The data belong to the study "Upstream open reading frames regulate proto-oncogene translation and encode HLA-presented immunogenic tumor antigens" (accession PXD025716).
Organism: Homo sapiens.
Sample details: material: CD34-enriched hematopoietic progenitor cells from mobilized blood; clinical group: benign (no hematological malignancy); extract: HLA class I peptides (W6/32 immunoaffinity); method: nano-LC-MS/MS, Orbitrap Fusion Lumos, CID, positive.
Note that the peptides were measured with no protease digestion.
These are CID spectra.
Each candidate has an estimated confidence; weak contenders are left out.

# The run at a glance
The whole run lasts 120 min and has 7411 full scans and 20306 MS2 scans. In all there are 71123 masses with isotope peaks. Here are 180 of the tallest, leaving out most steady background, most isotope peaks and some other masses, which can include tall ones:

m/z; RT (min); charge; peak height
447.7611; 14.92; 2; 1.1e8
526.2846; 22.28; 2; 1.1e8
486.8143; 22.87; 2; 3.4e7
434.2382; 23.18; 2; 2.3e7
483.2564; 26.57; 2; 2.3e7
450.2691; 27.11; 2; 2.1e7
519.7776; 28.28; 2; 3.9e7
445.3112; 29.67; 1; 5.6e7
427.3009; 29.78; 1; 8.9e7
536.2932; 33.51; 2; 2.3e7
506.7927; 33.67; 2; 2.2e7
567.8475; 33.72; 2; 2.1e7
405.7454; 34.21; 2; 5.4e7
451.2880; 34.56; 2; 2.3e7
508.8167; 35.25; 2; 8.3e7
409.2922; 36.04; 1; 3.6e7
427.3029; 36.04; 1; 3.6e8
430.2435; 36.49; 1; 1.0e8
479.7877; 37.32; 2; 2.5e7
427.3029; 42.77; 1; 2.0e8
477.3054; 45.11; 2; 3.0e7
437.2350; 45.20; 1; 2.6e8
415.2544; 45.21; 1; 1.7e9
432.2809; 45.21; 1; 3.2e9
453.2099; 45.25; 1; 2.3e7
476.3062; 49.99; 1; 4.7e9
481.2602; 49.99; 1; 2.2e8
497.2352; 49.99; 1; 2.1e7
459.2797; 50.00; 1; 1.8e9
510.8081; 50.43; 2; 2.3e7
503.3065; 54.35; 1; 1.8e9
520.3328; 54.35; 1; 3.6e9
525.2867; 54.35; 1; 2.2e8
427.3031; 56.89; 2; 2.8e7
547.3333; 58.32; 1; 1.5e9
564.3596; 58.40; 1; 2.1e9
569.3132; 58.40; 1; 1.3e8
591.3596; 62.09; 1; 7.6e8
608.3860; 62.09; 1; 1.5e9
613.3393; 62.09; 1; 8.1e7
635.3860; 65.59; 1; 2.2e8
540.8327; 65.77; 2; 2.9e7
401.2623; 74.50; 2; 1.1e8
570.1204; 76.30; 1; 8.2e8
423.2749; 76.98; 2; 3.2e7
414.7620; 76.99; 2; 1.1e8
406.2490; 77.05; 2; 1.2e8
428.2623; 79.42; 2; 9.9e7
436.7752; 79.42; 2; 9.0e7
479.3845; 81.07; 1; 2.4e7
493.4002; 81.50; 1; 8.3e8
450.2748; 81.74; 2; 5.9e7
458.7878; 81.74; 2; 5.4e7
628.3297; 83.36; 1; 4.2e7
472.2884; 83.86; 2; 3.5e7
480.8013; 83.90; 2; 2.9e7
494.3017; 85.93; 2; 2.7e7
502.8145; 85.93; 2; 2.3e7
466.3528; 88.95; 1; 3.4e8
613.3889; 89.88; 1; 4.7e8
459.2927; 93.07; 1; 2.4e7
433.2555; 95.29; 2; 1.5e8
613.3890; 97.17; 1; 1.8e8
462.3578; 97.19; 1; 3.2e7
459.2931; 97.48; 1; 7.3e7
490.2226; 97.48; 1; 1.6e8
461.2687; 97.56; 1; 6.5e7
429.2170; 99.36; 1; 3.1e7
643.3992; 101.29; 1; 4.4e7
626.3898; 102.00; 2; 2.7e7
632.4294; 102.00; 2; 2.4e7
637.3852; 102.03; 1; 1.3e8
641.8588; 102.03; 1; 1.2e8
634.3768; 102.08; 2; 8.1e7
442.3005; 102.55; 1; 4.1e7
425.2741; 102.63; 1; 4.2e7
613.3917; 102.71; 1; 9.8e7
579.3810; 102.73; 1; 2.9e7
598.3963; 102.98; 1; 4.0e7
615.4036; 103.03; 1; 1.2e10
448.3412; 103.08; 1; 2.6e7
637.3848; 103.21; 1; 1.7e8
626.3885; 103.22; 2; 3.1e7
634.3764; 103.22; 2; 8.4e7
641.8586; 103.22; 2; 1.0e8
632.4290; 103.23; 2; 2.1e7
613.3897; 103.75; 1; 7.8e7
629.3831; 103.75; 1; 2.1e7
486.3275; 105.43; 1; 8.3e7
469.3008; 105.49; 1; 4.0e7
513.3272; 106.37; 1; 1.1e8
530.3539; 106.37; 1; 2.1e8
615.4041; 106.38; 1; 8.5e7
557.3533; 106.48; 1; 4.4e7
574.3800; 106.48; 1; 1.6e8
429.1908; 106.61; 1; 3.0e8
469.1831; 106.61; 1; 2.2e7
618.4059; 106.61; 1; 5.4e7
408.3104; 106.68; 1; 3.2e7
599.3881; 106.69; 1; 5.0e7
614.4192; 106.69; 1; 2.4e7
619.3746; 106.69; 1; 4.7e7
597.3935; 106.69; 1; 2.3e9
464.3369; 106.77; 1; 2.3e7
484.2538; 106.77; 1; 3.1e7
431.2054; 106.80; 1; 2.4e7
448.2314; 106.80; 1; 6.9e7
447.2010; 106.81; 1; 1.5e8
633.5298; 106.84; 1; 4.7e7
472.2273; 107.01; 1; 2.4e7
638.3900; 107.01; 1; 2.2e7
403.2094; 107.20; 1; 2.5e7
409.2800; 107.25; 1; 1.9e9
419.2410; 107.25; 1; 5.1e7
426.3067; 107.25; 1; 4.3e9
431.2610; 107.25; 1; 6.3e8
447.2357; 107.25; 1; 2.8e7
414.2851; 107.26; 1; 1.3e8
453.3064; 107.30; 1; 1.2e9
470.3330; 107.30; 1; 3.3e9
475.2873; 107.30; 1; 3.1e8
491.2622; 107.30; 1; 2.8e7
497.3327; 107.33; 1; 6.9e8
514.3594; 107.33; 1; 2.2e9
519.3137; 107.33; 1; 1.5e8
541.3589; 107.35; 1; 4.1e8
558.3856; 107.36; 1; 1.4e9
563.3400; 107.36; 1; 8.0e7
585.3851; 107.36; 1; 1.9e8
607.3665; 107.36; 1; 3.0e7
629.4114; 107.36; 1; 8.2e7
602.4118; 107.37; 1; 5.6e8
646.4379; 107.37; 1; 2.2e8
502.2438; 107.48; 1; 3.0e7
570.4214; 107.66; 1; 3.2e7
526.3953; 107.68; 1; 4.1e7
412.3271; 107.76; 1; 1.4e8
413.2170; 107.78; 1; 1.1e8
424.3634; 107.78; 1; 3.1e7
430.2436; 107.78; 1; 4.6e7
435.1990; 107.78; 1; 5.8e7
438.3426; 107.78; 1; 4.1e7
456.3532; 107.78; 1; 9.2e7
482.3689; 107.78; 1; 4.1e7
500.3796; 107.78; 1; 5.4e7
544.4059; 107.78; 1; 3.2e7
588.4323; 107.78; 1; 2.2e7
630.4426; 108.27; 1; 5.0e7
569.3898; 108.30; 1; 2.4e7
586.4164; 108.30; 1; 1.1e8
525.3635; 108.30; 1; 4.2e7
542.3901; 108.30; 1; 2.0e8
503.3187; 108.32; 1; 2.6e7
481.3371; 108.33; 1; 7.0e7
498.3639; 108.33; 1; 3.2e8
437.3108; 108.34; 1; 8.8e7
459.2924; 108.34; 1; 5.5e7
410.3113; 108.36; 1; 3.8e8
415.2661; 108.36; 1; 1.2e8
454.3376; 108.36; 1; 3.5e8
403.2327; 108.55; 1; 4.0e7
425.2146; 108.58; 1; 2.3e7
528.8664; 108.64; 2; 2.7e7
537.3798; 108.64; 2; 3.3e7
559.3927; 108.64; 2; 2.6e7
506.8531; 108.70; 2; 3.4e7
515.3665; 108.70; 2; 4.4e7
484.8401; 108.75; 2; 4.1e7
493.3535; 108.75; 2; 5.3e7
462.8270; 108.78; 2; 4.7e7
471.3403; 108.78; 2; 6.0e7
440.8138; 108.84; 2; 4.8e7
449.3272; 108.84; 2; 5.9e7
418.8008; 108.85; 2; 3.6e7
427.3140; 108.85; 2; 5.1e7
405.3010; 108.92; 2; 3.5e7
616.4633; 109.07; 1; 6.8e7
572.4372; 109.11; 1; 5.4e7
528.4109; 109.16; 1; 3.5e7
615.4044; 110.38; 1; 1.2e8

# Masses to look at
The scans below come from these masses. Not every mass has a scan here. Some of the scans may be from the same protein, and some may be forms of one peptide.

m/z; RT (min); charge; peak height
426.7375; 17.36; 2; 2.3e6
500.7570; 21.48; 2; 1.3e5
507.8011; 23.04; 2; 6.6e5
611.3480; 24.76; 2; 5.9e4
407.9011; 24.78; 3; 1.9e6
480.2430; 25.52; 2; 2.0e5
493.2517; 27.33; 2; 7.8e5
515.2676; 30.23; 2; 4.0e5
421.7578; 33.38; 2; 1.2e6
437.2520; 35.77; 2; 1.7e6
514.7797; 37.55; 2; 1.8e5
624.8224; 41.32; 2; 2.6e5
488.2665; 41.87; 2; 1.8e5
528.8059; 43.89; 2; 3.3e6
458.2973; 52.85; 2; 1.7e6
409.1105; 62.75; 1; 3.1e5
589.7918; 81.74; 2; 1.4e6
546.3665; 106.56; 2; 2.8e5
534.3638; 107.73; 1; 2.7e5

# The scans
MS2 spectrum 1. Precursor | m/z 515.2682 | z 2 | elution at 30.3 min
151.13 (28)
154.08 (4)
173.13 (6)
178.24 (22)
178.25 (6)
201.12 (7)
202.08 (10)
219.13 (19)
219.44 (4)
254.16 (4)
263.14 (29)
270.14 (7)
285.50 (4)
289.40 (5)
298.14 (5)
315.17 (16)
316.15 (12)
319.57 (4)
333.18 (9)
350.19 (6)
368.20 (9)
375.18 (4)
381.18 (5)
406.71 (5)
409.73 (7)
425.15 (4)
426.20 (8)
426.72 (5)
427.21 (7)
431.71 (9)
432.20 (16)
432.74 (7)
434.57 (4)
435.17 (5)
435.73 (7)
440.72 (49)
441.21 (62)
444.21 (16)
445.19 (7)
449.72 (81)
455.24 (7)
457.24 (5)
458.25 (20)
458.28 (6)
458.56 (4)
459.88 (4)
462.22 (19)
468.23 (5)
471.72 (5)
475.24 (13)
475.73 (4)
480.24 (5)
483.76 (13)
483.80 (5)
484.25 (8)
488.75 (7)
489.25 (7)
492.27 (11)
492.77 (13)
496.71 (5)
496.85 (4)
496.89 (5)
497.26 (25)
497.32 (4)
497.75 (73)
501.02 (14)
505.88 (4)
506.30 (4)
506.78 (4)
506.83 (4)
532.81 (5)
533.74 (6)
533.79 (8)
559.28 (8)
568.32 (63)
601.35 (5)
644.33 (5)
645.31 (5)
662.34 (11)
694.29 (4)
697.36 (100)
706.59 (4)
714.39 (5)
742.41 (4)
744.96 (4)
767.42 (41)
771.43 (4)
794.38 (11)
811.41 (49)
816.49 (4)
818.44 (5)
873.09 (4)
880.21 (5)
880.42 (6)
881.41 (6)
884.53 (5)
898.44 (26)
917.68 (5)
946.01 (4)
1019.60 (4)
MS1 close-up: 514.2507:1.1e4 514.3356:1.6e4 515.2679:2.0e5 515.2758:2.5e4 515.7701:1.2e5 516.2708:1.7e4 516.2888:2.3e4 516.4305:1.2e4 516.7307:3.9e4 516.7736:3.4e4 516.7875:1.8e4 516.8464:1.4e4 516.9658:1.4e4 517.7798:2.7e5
Assignment: NPRSLENSL
Certainty: very high
Protein: Zinc finger protein 496 (ZNF496, Q96IT1)
Fragment assignments: 201.12 (y2-H2O), 202.08 (internal-NS), 219.13 (y2), 254.16 (internal-PR), 315.17 (y3-H2O), 316.15 (y3-NH3), 333.18 (y3), 350.19 (b3-H2O), 368.20 (b3), 440.72 (b8-H2O^2), 441.21 (b8-NH3^2), 444.21 (y4-H2O), 445.19 (y4-NH3), 449.72 (b8^2), 455.24 (b4), 458.25 (y8^2), 462.22 (y4), 568.32 (b5), 645.31 (y6-NH3), 662.34 (y6), 697.36 (b6), 794.38 (b7-NH3), 811.41 (b7), 818.44 (y7), 880.42 (b8-H2O), 881.41 (b8-NH3), 898.44 (b8)

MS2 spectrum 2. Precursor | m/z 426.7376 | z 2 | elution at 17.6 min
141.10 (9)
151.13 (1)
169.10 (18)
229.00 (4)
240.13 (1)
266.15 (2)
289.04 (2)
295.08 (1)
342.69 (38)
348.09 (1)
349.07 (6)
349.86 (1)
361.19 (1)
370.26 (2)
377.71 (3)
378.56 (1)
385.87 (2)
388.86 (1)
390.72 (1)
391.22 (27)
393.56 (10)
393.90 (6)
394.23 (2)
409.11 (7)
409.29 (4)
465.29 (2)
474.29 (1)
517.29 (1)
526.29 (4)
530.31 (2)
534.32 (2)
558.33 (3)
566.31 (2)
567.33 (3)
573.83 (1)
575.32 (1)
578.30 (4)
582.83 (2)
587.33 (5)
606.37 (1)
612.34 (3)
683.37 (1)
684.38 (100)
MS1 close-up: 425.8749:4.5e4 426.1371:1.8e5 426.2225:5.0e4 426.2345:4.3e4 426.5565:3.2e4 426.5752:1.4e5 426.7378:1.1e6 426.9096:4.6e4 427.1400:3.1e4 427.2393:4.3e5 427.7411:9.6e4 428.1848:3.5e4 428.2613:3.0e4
Assignment: APPGGRANI
Certainty: high
Protein: Dihydropyrimidinase-related protein 2 (DPYSL2, Q16555)
Fragment assignments: 141.10 (a2), 169.10 (b2), 266.15 (b3), 342.69 (y7^2), 361.19 (b8^2), 391.22 (y8^2), 530.31 (y5), 587.33 (y6), 684.38 (y7)

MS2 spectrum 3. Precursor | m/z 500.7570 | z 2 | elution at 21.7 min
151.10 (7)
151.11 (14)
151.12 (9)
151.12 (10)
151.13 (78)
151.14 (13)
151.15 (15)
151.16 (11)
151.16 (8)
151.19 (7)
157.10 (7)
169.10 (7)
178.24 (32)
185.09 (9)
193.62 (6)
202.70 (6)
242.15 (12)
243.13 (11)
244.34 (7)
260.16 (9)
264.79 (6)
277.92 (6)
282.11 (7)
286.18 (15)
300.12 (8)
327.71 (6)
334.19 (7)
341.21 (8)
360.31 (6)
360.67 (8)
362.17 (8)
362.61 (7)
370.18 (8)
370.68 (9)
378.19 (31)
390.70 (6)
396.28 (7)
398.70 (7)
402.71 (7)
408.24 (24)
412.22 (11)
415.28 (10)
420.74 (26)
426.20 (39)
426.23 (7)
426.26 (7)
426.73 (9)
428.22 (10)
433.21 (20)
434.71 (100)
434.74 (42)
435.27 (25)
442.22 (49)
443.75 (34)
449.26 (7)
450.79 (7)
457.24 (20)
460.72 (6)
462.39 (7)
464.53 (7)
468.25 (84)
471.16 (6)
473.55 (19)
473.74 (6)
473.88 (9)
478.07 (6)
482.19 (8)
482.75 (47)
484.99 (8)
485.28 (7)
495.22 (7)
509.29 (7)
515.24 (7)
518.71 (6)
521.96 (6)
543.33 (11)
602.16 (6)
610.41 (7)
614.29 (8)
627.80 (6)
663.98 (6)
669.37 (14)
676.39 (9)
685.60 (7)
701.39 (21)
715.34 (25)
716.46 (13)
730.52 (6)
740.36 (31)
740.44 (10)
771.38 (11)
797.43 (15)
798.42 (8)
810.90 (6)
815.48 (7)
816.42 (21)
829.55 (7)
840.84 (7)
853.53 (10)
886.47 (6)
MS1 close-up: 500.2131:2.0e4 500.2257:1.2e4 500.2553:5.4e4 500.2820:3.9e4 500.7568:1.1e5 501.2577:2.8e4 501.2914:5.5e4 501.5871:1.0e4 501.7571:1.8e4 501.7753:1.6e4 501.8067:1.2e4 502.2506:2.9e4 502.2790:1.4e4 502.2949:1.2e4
Assignment: SPDGTRTPAV
Certainty: very high
Protein: tRNA wybutosine-synthesizing protein 2 homolog (TRMT12, Q53H54)
Fragment assignments: 157.10 (a2), 185.09 (b2), 282.11 (b3-H2O), 286.18 (y3), 300.12 (b3), 433.21 (b9-H2O^2), 442.22 (b9^2), 457.24 (y9^2), 543.33 (y5), 614.29 (b6), 701.39 (y7), 715.34 (b7), 816.42 (y8)

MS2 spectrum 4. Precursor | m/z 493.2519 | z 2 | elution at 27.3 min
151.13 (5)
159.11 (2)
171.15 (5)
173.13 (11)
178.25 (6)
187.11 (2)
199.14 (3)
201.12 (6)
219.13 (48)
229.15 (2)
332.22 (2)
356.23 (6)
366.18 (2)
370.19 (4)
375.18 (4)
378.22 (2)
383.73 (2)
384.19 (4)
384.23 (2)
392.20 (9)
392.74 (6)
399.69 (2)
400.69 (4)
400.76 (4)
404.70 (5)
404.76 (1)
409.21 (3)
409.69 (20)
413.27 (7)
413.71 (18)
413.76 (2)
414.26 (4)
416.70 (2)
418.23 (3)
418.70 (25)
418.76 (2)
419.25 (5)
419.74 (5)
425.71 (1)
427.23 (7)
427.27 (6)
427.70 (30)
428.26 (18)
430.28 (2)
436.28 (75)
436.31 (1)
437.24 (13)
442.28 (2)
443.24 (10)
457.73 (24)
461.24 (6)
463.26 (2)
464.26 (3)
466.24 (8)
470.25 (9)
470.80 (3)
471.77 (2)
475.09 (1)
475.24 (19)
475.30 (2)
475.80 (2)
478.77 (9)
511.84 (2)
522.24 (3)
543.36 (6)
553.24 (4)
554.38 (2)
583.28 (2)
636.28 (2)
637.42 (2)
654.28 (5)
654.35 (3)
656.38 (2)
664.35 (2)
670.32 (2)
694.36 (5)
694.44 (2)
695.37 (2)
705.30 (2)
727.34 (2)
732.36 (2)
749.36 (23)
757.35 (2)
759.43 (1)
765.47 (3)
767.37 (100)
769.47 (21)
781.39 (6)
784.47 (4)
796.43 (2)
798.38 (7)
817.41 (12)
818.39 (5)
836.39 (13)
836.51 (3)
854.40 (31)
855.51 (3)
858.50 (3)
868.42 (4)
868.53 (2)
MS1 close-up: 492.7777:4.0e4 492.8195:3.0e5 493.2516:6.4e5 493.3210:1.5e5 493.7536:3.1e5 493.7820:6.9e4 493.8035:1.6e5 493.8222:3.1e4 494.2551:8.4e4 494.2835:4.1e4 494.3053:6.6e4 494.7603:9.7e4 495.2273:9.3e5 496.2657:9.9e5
Assignment: APYKYASSV
Certainty: high
Protein: Polyadenylate-binding protein 4 (PABPC4, Q13310)
Fragment assignments: 187.11 (y2-H2O), 409.21 (y7^2), 425.71 (b8-H2O^2), 457.73 (y8^2), 654.35 (y6), 694.36 (b6), 781.39 (b7), 817.41 (y7), 868.42 (b8)
Likely also present: HSLDNSLSI (2+), giving 219.13 (y2), 332.22 (y3), 419.25 (y4), 654.28 (b6), 767.37 (b7), 854.40 (b8)

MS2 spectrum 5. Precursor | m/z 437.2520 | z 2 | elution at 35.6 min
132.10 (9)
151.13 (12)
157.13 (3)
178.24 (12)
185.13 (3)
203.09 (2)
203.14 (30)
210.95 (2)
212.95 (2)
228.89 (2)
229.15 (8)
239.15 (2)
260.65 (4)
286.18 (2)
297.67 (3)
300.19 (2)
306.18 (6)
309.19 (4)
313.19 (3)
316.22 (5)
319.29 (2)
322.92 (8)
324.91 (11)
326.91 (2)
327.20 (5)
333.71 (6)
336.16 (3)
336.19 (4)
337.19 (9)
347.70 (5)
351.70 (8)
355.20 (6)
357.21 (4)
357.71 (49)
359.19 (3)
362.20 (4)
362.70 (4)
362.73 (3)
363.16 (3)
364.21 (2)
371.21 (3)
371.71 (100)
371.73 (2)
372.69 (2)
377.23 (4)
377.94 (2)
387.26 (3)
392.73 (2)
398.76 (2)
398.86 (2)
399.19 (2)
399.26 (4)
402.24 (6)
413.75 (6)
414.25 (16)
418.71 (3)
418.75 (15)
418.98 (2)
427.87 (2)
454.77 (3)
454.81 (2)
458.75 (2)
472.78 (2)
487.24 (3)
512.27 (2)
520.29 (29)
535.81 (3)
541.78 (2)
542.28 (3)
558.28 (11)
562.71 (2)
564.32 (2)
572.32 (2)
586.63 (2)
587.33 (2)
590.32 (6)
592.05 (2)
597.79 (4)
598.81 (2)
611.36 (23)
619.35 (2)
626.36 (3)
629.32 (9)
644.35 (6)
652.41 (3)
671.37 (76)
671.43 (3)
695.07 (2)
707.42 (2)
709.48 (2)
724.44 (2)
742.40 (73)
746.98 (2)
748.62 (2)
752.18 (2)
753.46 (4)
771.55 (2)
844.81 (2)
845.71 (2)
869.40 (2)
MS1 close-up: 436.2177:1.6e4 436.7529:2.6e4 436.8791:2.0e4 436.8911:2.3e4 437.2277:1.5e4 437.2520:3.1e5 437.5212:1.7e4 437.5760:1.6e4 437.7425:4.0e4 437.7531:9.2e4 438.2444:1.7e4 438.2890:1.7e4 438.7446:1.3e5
Assignment: MARGAALAL
Certainty: very high
Protein: CD99 antigen (CD99, P14209)
Fragment assignments: 132.10 (y1), 185.13 (y2-H2O), 203.09 (b2), 203.14 (y2), 313.19 (internal-GAAL), 316.22 (y3), 327.20 (internal-AALA), 336.19 (b7^2), 359.19 (b3), 362.70 (b8-H2O^2), 371.71 (b8^2), 371.73 (y8^2), 387.26 (y4), 487.24 (b5), 558.28 (b6), 671.37 (b7), 742.40 (b8)

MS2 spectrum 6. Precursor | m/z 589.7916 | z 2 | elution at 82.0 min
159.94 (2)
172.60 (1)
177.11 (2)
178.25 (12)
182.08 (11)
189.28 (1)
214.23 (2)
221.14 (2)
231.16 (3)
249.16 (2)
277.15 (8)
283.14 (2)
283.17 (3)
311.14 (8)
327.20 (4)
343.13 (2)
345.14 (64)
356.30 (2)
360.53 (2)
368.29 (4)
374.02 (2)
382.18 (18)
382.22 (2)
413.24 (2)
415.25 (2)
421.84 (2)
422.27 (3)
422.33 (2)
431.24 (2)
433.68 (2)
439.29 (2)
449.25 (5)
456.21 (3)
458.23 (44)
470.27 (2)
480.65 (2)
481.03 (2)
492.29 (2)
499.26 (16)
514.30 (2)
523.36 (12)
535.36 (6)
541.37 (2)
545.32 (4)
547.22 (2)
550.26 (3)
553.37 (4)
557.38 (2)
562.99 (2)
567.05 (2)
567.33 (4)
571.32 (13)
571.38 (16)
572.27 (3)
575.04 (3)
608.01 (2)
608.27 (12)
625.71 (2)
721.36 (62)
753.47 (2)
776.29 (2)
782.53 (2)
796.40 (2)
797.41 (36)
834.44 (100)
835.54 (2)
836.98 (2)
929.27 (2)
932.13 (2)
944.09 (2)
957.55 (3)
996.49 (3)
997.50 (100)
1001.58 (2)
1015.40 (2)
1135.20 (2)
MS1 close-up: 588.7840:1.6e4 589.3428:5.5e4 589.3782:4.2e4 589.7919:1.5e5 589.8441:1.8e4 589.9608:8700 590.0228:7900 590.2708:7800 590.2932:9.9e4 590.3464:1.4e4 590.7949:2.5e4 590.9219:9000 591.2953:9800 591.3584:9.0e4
Assignment: FYAPELLYY
Certainty: very high
Protein: Albumin (ALB, P02769, Bos taurus), a common contaminant
Fragment assignments: 182.08 (y1), 249.16 (internal-LY-CO), 277.15 (internal-LY), 283.14 (a2), 311.14 (b2), 345.14 (y2), 382.18 (b3), 458.23 (y3), 571.32 (y4), 608.27 (b5), 721.36 (b6), 797.41 (y6), 834.44 (b7), 997.50 (b8)

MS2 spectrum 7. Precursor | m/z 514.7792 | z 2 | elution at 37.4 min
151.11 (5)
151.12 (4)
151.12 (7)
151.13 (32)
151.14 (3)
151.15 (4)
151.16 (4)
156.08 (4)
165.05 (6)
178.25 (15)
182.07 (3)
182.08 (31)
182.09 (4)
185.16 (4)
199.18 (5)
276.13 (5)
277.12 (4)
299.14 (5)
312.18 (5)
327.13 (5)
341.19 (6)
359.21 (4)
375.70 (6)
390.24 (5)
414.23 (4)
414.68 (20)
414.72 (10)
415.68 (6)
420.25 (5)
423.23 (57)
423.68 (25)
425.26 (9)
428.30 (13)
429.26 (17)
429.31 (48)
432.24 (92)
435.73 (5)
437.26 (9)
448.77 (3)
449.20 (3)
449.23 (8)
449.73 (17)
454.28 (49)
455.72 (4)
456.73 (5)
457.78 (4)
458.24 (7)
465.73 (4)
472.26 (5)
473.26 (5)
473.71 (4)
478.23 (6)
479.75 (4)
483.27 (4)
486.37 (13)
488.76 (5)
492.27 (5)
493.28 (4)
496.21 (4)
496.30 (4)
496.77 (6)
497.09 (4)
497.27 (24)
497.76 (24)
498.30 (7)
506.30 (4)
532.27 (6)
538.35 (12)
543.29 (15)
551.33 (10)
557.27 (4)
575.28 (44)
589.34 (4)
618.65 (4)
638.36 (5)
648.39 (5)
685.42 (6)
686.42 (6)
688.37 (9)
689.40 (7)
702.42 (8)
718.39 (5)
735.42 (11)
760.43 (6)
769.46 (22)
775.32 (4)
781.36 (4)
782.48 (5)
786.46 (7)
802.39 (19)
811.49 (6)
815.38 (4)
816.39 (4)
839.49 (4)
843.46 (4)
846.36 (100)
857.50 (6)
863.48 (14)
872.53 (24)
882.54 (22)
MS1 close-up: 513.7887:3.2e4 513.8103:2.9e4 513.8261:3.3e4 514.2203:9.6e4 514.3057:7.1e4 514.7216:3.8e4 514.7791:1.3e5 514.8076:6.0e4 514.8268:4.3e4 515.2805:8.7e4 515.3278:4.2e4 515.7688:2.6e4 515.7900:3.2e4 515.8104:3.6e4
Assignment: SPRIPPSQF
Certainty: very high
Protein: Nuclear receptor coactivator 2 (NCOA2, Q15596)
Fragment assignments: 276.13 (y2-H2O), 277.12 (y2-NH3), 341.19 (b3), 359.21 (b7-H2O^2), 414.23 (y7-NH3^2), 423.23 (b8-H2O^2), 432.24 (b8^2), 454.28 (b4), 478.23 (y4), 551.33 (b5), 557.27 (y5-H2O), 575.28 (y5), 688.37 (y6), 718.39 (b7-NH3), 735.42 (b7), 863.48 (b8)

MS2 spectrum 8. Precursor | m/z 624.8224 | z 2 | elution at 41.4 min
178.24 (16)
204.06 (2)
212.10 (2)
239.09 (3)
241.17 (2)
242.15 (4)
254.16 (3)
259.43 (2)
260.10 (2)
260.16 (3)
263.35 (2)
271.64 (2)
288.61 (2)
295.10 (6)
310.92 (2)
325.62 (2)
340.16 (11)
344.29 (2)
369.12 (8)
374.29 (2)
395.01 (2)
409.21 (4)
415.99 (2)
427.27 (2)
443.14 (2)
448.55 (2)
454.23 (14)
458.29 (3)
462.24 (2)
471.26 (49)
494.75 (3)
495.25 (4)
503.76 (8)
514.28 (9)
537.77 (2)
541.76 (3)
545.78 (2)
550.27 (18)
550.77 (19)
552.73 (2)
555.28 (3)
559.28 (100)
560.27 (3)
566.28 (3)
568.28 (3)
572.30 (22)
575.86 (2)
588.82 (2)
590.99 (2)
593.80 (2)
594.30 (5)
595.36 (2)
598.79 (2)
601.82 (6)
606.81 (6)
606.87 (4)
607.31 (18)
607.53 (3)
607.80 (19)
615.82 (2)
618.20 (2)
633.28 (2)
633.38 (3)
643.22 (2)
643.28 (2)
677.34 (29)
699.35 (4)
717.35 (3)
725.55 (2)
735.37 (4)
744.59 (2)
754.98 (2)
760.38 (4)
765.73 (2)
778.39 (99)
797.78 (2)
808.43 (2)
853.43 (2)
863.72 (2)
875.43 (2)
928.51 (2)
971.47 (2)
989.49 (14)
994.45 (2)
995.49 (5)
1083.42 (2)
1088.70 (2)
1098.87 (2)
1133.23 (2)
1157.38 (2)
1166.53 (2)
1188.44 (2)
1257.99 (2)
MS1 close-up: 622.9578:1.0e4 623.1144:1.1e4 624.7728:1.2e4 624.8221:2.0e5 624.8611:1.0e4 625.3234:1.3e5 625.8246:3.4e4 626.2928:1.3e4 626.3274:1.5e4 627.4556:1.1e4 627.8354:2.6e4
Assignment: RPPYYTPNQL
Certainty: very high
Protein: Polyadenylate-binding protein 4 (PABPC4, Q13310)
Fragment assignments: 212.10 (internal-PN), 242.15 (y2-H2O), 254.16 (b2), 260.16 (y2), 340.16 (internal-PNQ), 454.23 (y4-NH3), 471.26 (y4), 495.25 (b8^2), 514.28 (b4), 550.27 (b9-H2O^2), 550.77 (b9-NH3^2), 555.28 (y5-NH3), 559.28 (b9^2), 572.30 (y5), 615.82 (precursor-H2O^2), 677.34 (b5), 717.35 (y6-H2O), 735.37 (y6), 760.38 (b6-H2O), 778.39 (b6), 875.43 (b7), 971.47 (b8-H2O), 989.49 (b8), 995.49 (y8)

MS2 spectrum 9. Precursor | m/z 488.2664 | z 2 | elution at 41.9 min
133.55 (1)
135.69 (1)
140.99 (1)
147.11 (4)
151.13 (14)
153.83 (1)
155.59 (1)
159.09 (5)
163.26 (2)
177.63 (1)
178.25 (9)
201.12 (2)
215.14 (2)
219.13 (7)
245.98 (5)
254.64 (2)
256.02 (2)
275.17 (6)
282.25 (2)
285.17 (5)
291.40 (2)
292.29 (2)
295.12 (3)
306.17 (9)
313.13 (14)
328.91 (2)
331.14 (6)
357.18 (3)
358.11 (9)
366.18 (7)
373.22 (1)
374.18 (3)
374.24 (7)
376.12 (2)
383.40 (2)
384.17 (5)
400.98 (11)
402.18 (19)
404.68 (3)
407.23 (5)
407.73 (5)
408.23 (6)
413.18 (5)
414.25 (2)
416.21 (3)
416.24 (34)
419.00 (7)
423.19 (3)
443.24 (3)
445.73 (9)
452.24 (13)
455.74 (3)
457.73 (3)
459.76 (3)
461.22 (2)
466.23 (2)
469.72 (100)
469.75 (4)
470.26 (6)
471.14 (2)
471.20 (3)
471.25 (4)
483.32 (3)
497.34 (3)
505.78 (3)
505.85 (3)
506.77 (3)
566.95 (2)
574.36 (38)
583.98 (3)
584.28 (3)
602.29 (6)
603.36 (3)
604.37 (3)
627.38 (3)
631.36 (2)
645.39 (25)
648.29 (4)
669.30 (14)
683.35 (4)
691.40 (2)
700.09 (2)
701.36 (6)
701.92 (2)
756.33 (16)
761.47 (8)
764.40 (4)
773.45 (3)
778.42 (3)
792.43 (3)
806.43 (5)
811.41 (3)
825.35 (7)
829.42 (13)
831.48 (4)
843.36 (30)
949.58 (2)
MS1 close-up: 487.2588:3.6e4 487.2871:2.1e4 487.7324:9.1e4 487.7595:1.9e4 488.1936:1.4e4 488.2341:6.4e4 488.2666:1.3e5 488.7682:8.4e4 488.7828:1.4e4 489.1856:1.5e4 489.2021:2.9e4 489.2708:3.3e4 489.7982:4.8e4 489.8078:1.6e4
Assignment: GSWASLVQK
Certainty: very high
Protein: Bromodomain-containing protein 4 (BRD4, O60885)
Fragment assignments: 147.11 (y1), 159.09 (W immonium), 275.17 (y2), 313.13 (b3-H2O), 331.14 (b3), 374.18 (a4), 374.24 (y3), 384.17 (b4-H2O), 402.18 (b4), 407.23 (y7-H2O^2), 407.73 (y7-NH3^2), 416.24 (y7^2), 459.76 (y8^2), 471.20 (b5-H2O), 574.36 (y5), 584.28 (b6-H2O), 602.29 (b6), 627.38 (y6-H2O), 645.39 (y6), 683.35 (b7-H2O), 701.36 (b7), 811.41 (b8-H2O), 829.42 (b8), 831.48 (y7)

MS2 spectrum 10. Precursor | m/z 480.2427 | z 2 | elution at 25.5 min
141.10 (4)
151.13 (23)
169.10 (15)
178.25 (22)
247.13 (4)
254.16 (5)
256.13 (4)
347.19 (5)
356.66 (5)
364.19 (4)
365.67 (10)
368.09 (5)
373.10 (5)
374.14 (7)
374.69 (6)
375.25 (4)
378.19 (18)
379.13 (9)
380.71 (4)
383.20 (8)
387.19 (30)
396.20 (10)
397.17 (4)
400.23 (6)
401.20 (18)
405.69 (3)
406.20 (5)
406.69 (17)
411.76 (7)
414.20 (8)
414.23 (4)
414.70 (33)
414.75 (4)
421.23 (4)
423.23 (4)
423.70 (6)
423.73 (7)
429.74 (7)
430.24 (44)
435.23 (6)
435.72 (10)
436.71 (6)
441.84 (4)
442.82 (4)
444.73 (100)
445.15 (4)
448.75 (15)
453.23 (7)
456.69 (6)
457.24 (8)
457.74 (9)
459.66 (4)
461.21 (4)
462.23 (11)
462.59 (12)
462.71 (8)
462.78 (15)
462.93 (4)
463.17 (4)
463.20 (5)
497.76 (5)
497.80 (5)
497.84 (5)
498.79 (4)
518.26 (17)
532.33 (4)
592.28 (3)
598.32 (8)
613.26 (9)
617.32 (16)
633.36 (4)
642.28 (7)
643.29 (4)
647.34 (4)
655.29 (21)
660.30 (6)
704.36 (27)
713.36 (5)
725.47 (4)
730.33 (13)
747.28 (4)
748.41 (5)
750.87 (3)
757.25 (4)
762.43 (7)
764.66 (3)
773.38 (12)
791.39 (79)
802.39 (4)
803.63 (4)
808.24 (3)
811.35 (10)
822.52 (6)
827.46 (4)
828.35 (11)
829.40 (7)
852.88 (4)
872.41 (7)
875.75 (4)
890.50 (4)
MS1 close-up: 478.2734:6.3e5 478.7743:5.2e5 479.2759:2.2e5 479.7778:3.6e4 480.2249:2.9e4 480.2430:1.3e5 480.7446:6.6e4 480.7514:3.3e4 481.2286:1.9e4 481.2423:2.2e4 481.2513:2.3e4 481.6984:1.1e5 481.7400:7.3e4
Assignment: APSSVRDDL
Certainty: very high
Protein: Zinc finger and SCAN domain-containing protein 5A (ZSCAN5A, Q9BUG6)
Fragment assignments: 141.10 (a2), 169.10 (b2), 247.13 (y2), 256.13 (b3), 387.19 (y7-H2O^2), 396.20 (y7^2), 405.69 (b8-H2O^2), 414.70 (b8^2), 430.24 (internal-SSVR), 435.72 (y8-H2O^2), 444.73 (y8^2), 518.26 (y4), 617.32 (y5), 704.36 (y6), 713.36 (b7), 773.38 (y7-H2O), 791.39 (y7), 811.35 (b8-NH3)

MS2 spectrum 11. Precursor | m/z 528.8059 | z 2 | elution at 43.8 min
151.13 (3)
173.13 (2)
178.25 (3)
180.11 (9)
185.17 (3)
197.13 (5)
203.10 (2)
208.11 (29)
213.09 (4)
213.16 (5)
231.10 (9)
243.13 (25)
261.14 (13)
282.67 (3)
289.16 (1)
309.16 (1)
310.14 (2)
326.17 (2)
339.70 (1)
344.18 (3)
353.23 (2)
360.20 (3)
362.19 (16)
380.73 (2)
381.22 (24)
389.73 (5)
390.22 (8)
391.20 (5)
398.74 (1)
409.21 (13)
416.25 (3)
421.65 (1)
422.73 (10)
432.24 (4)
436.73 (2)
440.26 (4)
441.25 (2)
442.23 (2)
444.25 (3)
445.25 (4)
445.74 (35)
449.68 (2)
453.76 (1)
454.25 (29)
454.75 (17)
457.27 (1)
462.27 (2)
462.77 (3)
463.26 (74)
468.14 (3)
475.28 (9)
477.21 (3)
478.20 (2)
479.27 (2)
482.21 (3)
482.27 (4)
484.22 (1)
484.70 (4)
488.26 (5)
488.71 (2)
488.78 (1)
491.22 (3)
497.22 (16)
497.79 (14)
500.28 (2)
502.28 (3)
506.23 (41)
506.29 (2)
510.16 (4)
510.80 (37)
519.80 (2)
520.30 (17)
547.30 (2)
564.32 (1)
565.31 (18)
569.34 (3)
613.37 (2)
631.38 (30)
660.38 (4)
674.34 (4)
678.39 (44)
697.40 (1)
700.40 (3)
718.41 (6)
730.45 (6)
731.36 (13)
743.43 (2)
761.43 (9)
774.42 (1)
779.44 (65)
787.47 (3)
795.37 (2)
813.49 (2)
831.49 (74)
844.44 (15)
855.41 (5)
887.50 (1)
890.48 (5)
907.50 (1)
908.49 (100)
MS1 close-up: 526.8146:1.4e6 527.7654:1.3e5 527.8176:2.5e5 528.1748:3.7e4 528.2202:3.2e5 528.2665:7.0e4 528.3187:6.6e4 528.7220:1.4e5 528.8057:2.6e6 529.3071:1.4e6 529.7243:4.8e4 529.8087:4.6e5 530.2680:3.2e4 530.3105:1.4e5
Assignment: QPTVRITEL
Certainty: very high
Protein: DNA-directed RNA polymerase II subunit RPB3 (POLR2C, P19387)
Fragment assignments: 203.10 (internal-TE-CO), 208.11 (b2-H2O), 213.09 (internal-TE-H2O), 231.10 (internal-TE), 243.13 (y2-H2O), 261.14 (y2), 282.67 (b5-H2O^2), 309.16 (b3-H2O), 310.14 (b3-NH3), 339.70 (b6-NH3^2), 344.18 (y3-H2O), 362.19 (y3), 389.73 (b7-H2O^2), 390.22 (b7-NH3^2), 398.74 (b7^2), 409.21 (b4-NH3), 416.25 (y7^2), 454.25 (b8-H2O^2), 454.75 (b8-NH3^2), 457.27 (y4-H2O), 463.26 (b8^2), 475.28 (y4), 500.28 (internal-RITE), 519.80 (precursor-H2O^2), 564.32 (b5-H2O), 565.31 (b5-NH3), 613.37 (y5-H2O), 631.38 (y5), 678.39 (b6-NH3), 730.45 (y6), 779.44 (b7-NH3), 813.49 (y7-H2O), 831.49 (y7), 907.50 (b8-H2O), 908.49 (b8-NH3)

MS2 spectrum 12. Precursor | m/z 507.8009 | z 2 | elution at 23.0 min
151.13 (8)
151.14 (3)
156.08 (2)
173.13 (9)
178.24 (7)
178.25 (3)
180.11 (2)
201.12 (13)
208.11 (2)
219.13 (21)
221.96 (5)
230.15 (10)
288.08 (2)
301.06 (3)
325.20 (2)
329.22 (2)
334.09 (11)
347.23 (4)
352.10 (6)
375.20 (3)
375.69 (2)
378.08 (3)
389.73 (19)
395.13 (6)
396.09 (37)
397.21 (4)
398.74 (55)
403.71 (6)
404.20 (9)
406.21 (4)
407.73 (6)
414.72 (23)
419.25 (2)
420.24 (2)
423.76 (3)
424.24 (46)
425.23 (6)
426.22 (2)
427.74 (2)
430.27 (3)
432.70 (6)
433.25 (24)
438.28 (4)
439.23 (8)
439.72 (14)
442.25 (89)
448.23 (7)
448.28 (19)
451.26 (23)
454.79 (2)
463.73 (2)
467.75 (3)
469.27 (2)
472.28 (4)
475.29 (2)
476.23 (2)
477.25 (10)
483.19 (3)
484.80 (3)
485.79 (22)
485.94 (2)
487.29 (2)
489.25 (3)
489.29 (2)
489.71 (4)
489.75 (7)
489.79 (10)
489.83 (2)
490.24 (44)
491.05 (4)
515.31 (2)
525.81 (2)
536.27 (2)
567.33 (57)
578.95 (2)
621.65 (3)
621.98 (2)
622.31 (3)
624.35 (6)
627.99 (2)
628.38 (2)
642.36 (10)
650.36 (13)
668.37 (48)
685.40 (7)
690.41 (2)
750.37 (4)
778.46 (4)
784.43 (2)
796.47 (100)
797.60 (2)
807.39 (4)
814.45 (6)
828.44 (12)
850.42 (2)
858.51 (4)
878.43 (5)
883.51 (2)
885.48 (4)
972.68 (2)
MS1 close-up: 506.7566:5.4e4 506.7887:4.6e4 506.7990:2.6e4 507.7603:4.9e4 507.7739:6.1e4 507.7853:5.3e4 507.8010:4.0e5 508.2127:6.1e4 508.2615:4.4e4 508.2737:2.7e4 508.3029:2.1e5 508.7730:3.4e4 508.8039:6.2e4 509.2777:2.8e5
Assignment: APRLETKSL
Certainty: very high
Protein: RNA demethylase ALKBH5 (ALKBH5, Q6P6C2)
Fragment assignments: 201.12 (y2-H2O), 219.13 (y2), 230.15 (internal-TK), 325.20 (b3), 329.22 (y3-H2O), 347.23 (y3), 389.73 (b7-H2O^2), 398.74 (b7^2), 423.76 (y7^2), 430.27 (y4-H2O), 433.25 (b8-H2O^2), 438.28 (b4), 442.25 (b8^2), 448.28 (y4), 472.28 (y8^2), 567.33 (b5), 650.36 (b6-H2O), 668.37 (b6), 690.41 (y6), 778.46 (b7-H2O), 796.47 (b7), 883.51 (b8)

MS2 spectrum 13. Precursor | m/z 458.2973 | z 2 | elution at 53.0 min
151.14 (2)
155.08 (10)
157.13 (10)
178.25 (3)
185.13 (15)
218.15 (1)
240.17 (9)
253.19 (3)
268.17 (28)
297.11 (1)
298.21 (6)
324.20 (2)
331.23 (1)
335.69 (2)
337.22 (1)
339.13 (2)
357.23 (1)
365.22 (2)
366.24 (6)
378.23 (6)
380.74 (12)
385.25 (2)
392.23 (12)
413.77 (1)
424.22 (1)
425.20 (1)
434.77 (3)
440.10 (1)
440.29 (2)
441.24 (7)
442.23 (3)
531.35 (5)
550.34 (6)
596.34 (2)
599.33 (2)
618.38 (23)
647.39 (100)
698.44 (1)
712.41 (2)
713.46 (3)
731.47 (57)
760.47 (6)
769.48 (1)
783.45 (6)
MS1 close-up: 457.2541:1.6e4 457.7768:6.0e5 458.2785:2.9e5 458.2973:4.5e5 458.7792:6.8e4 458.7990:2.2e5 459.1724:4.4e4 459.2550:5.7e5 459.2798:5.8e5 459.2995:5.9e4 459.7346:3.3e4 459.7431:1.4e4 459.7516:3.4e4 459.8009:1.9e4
Assignment: ALLSSILAK
Certainty: very high
Protein: Ragulator complex protein LAMTOR1 (LAMTOR1, Q6IAA8)
Fragment assignments: 157.13 (a2), 185.13 (b2), 218.15 (y2), 298.21 (b3), 331.23 (y3), 357.23 (y7-H2O^2), 366.24 (y7^2), 385.25 (b4), 413.77 (y8-H2O^2), 531.35 (y5), 618.38 (y6), 698.44 (b7), 713.46 (y7-H2O), 731.47 (y7), 769.48 (b8)
Likely also present: GPLPPHLAL (2+), giving 155.08 (b2), 268.17 (b3), 365.22 (b4), 550.34 (y5), 599.33 (b6), 647.39 (y6), 712.41 (b7), 760.47 (y7), 783.45 (b8)

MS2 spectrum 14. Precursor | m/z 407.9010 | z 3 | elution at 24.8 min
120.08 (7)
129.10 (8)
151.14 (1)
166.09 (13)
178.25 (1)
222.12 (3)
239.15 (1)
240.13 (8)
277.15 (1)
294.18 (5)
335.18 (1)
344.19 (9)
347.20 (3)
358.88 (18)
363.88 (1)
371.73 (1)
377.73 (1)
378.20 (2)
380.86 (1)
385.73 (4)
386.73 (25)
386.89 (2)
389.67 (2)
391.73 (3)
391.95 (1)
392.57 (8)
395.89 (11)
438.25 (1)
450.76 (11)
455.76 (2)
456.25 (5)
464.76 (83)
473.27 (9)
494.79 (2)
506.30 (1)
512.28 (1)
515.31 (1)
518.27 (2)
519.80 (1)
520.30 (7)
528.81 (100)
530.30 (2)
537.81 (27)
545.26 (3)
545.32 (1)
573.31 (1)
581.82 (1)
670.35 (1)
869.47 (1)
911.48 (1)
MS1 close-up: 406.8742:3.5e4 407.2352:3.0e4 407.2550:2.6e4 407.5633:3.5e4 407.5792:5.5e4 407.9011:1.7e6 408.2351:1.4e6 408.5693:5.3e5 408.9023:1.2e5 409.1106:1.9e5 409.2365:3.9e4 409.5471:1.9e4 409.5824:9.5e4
Assignment: RLRCASIQKF
Certainty: high
Protein: Albumin (ALB, P02769, Bos taurus), a common contaminant
Fragment assignments: 120.08 (F immonium), 166.09 (y1), 277.15 (y2-NH3), 294.18 (y2), 335.18 (b6-H2O^2), 344.19 (b6^2), 347.20 (y6^2), 391.73 (b7-H2O^2), 455.76 (b8-H2O^2), 456.25 (b8-NH3^2), 464.76 (b8^2), 512.28 (b4-NH3), 519.80 (b9-H2O^2), 520.30 (b9-NH3^2), 528.81 (b9^2), 670.35 (b6-NH3), 911.48 (b8-NH3)

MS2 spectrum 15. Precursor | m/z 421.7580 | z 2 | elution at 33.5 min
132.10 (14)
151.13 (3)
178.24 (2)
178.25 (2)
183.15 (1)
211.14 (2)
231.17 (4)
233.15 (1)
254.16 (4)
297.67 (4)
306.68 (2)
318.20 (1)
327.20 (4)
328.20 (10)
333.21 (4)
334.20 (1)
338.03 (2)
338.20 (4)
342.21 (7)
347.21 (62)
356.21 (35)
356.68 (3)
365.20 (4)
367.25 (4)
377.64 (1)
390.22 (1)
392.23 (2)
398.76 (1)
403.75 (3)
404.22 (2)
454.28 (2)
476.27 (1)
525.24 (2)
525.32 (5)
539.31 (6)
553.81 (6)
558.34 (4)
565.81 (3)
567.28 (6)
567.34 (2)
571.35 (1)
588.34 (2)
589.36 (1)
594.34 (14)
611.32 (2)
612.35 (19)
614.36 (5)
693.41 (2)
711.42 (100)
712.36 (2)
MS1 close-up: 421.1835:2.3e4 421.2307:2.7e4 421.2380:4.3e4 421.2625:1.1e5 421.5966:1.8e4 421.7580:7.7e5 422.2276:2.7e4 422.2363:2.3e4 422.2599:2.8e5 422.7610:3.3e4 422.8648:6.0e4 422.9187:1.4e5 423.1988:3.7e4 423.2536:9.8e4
Assignment: RPISASVL
Certainty: very high
Protein: ATP synthase F(0) complex subunit C3, mitochondrial (ATP5MC3, P48201)
Fragment assignments: 132.10 (y1), 183.15 (internal-PI-CO), 211.14 (internal-PI), 231.17 (y2), 254.16 (b2), 297.67 (b6-H2O^2), 306.68 (b6^2), 318.20 (y3), 347.21 (b7-H2O^2), 356.21 (b7^2), 367.25 (b3), 454.28 (b4), 476.27 (y5), 525.32 (b5), 571.35 (y6-H2O), 589.36 (y6), 594.34 (b6-H2O), 612.35 (b6), 693.41 (b7-H2O), 711.42 (b7)

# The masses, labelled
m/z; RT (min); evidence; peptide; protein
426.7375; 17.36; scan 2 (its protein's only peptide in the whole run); APPGGRANI; DPYSL2 (rests on one peptide)
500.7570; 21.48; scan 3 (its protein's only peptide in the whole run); SPDGTRTPAV; TRMT12 (rests on one peptide)
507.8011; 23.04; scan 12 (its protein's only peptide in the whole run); APRLETKSL; ALKBH5 (rests on one peptide)
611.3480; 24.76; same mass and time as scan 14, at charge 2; RLRCASIQKF; ALB of Bos taurus, a contaminant
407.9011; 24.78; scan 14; RLRCASIQKF; ALB of Bos taurus, a contaminant
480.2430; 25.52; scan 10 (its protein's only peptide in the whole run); APSSVRDDL; ZSCAN5A (rests on one peptide)
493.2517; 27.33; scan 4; APYKYASSV; PABPC4
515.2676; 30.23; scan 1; NPRSLENSL; ZNF496
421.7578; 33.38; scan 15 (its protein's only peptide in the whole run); RPISASVL; ATP5MC3 (rests on one peptide)
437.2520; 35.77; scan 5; MARGAALAL; CD99
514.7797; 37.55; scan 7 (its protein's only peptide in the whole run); SPRIPPSQF; NCOA2 (rests on one peptide)
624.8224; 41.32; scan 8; RPPYYTPNQL; PABPC4
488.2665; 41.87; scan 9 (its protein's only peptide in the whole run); GSWASLVQK; BRD4 (rests on one peptide)
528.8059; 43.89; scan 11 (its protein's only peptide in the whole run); QPTVRITEL; POLR2C (rests on one peptide)
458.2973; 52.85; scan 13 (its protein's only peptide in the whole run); ALLSSILAK; LAMTOR1 (rests on one peptide)
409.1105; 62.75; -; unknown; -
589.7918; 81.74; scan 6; FYAPELLYY; ALB of Bos taurus, a contaminant
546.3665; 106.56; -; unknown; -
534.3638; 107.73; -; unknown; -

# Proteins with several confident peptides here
- Scans 4 and 8: 2 peptides of Polyadenylate-binding protein 4 (PABPC4, Q13310). These scans cover residues 419-428 and 521-529 of its 644 residues.
- Scans 6 and 14: 2 peptides of Albumin (ALB, P02769, Bos taurus), a common contaminant. These scans cover residues 172-180 and 220-229 of its 607 residues.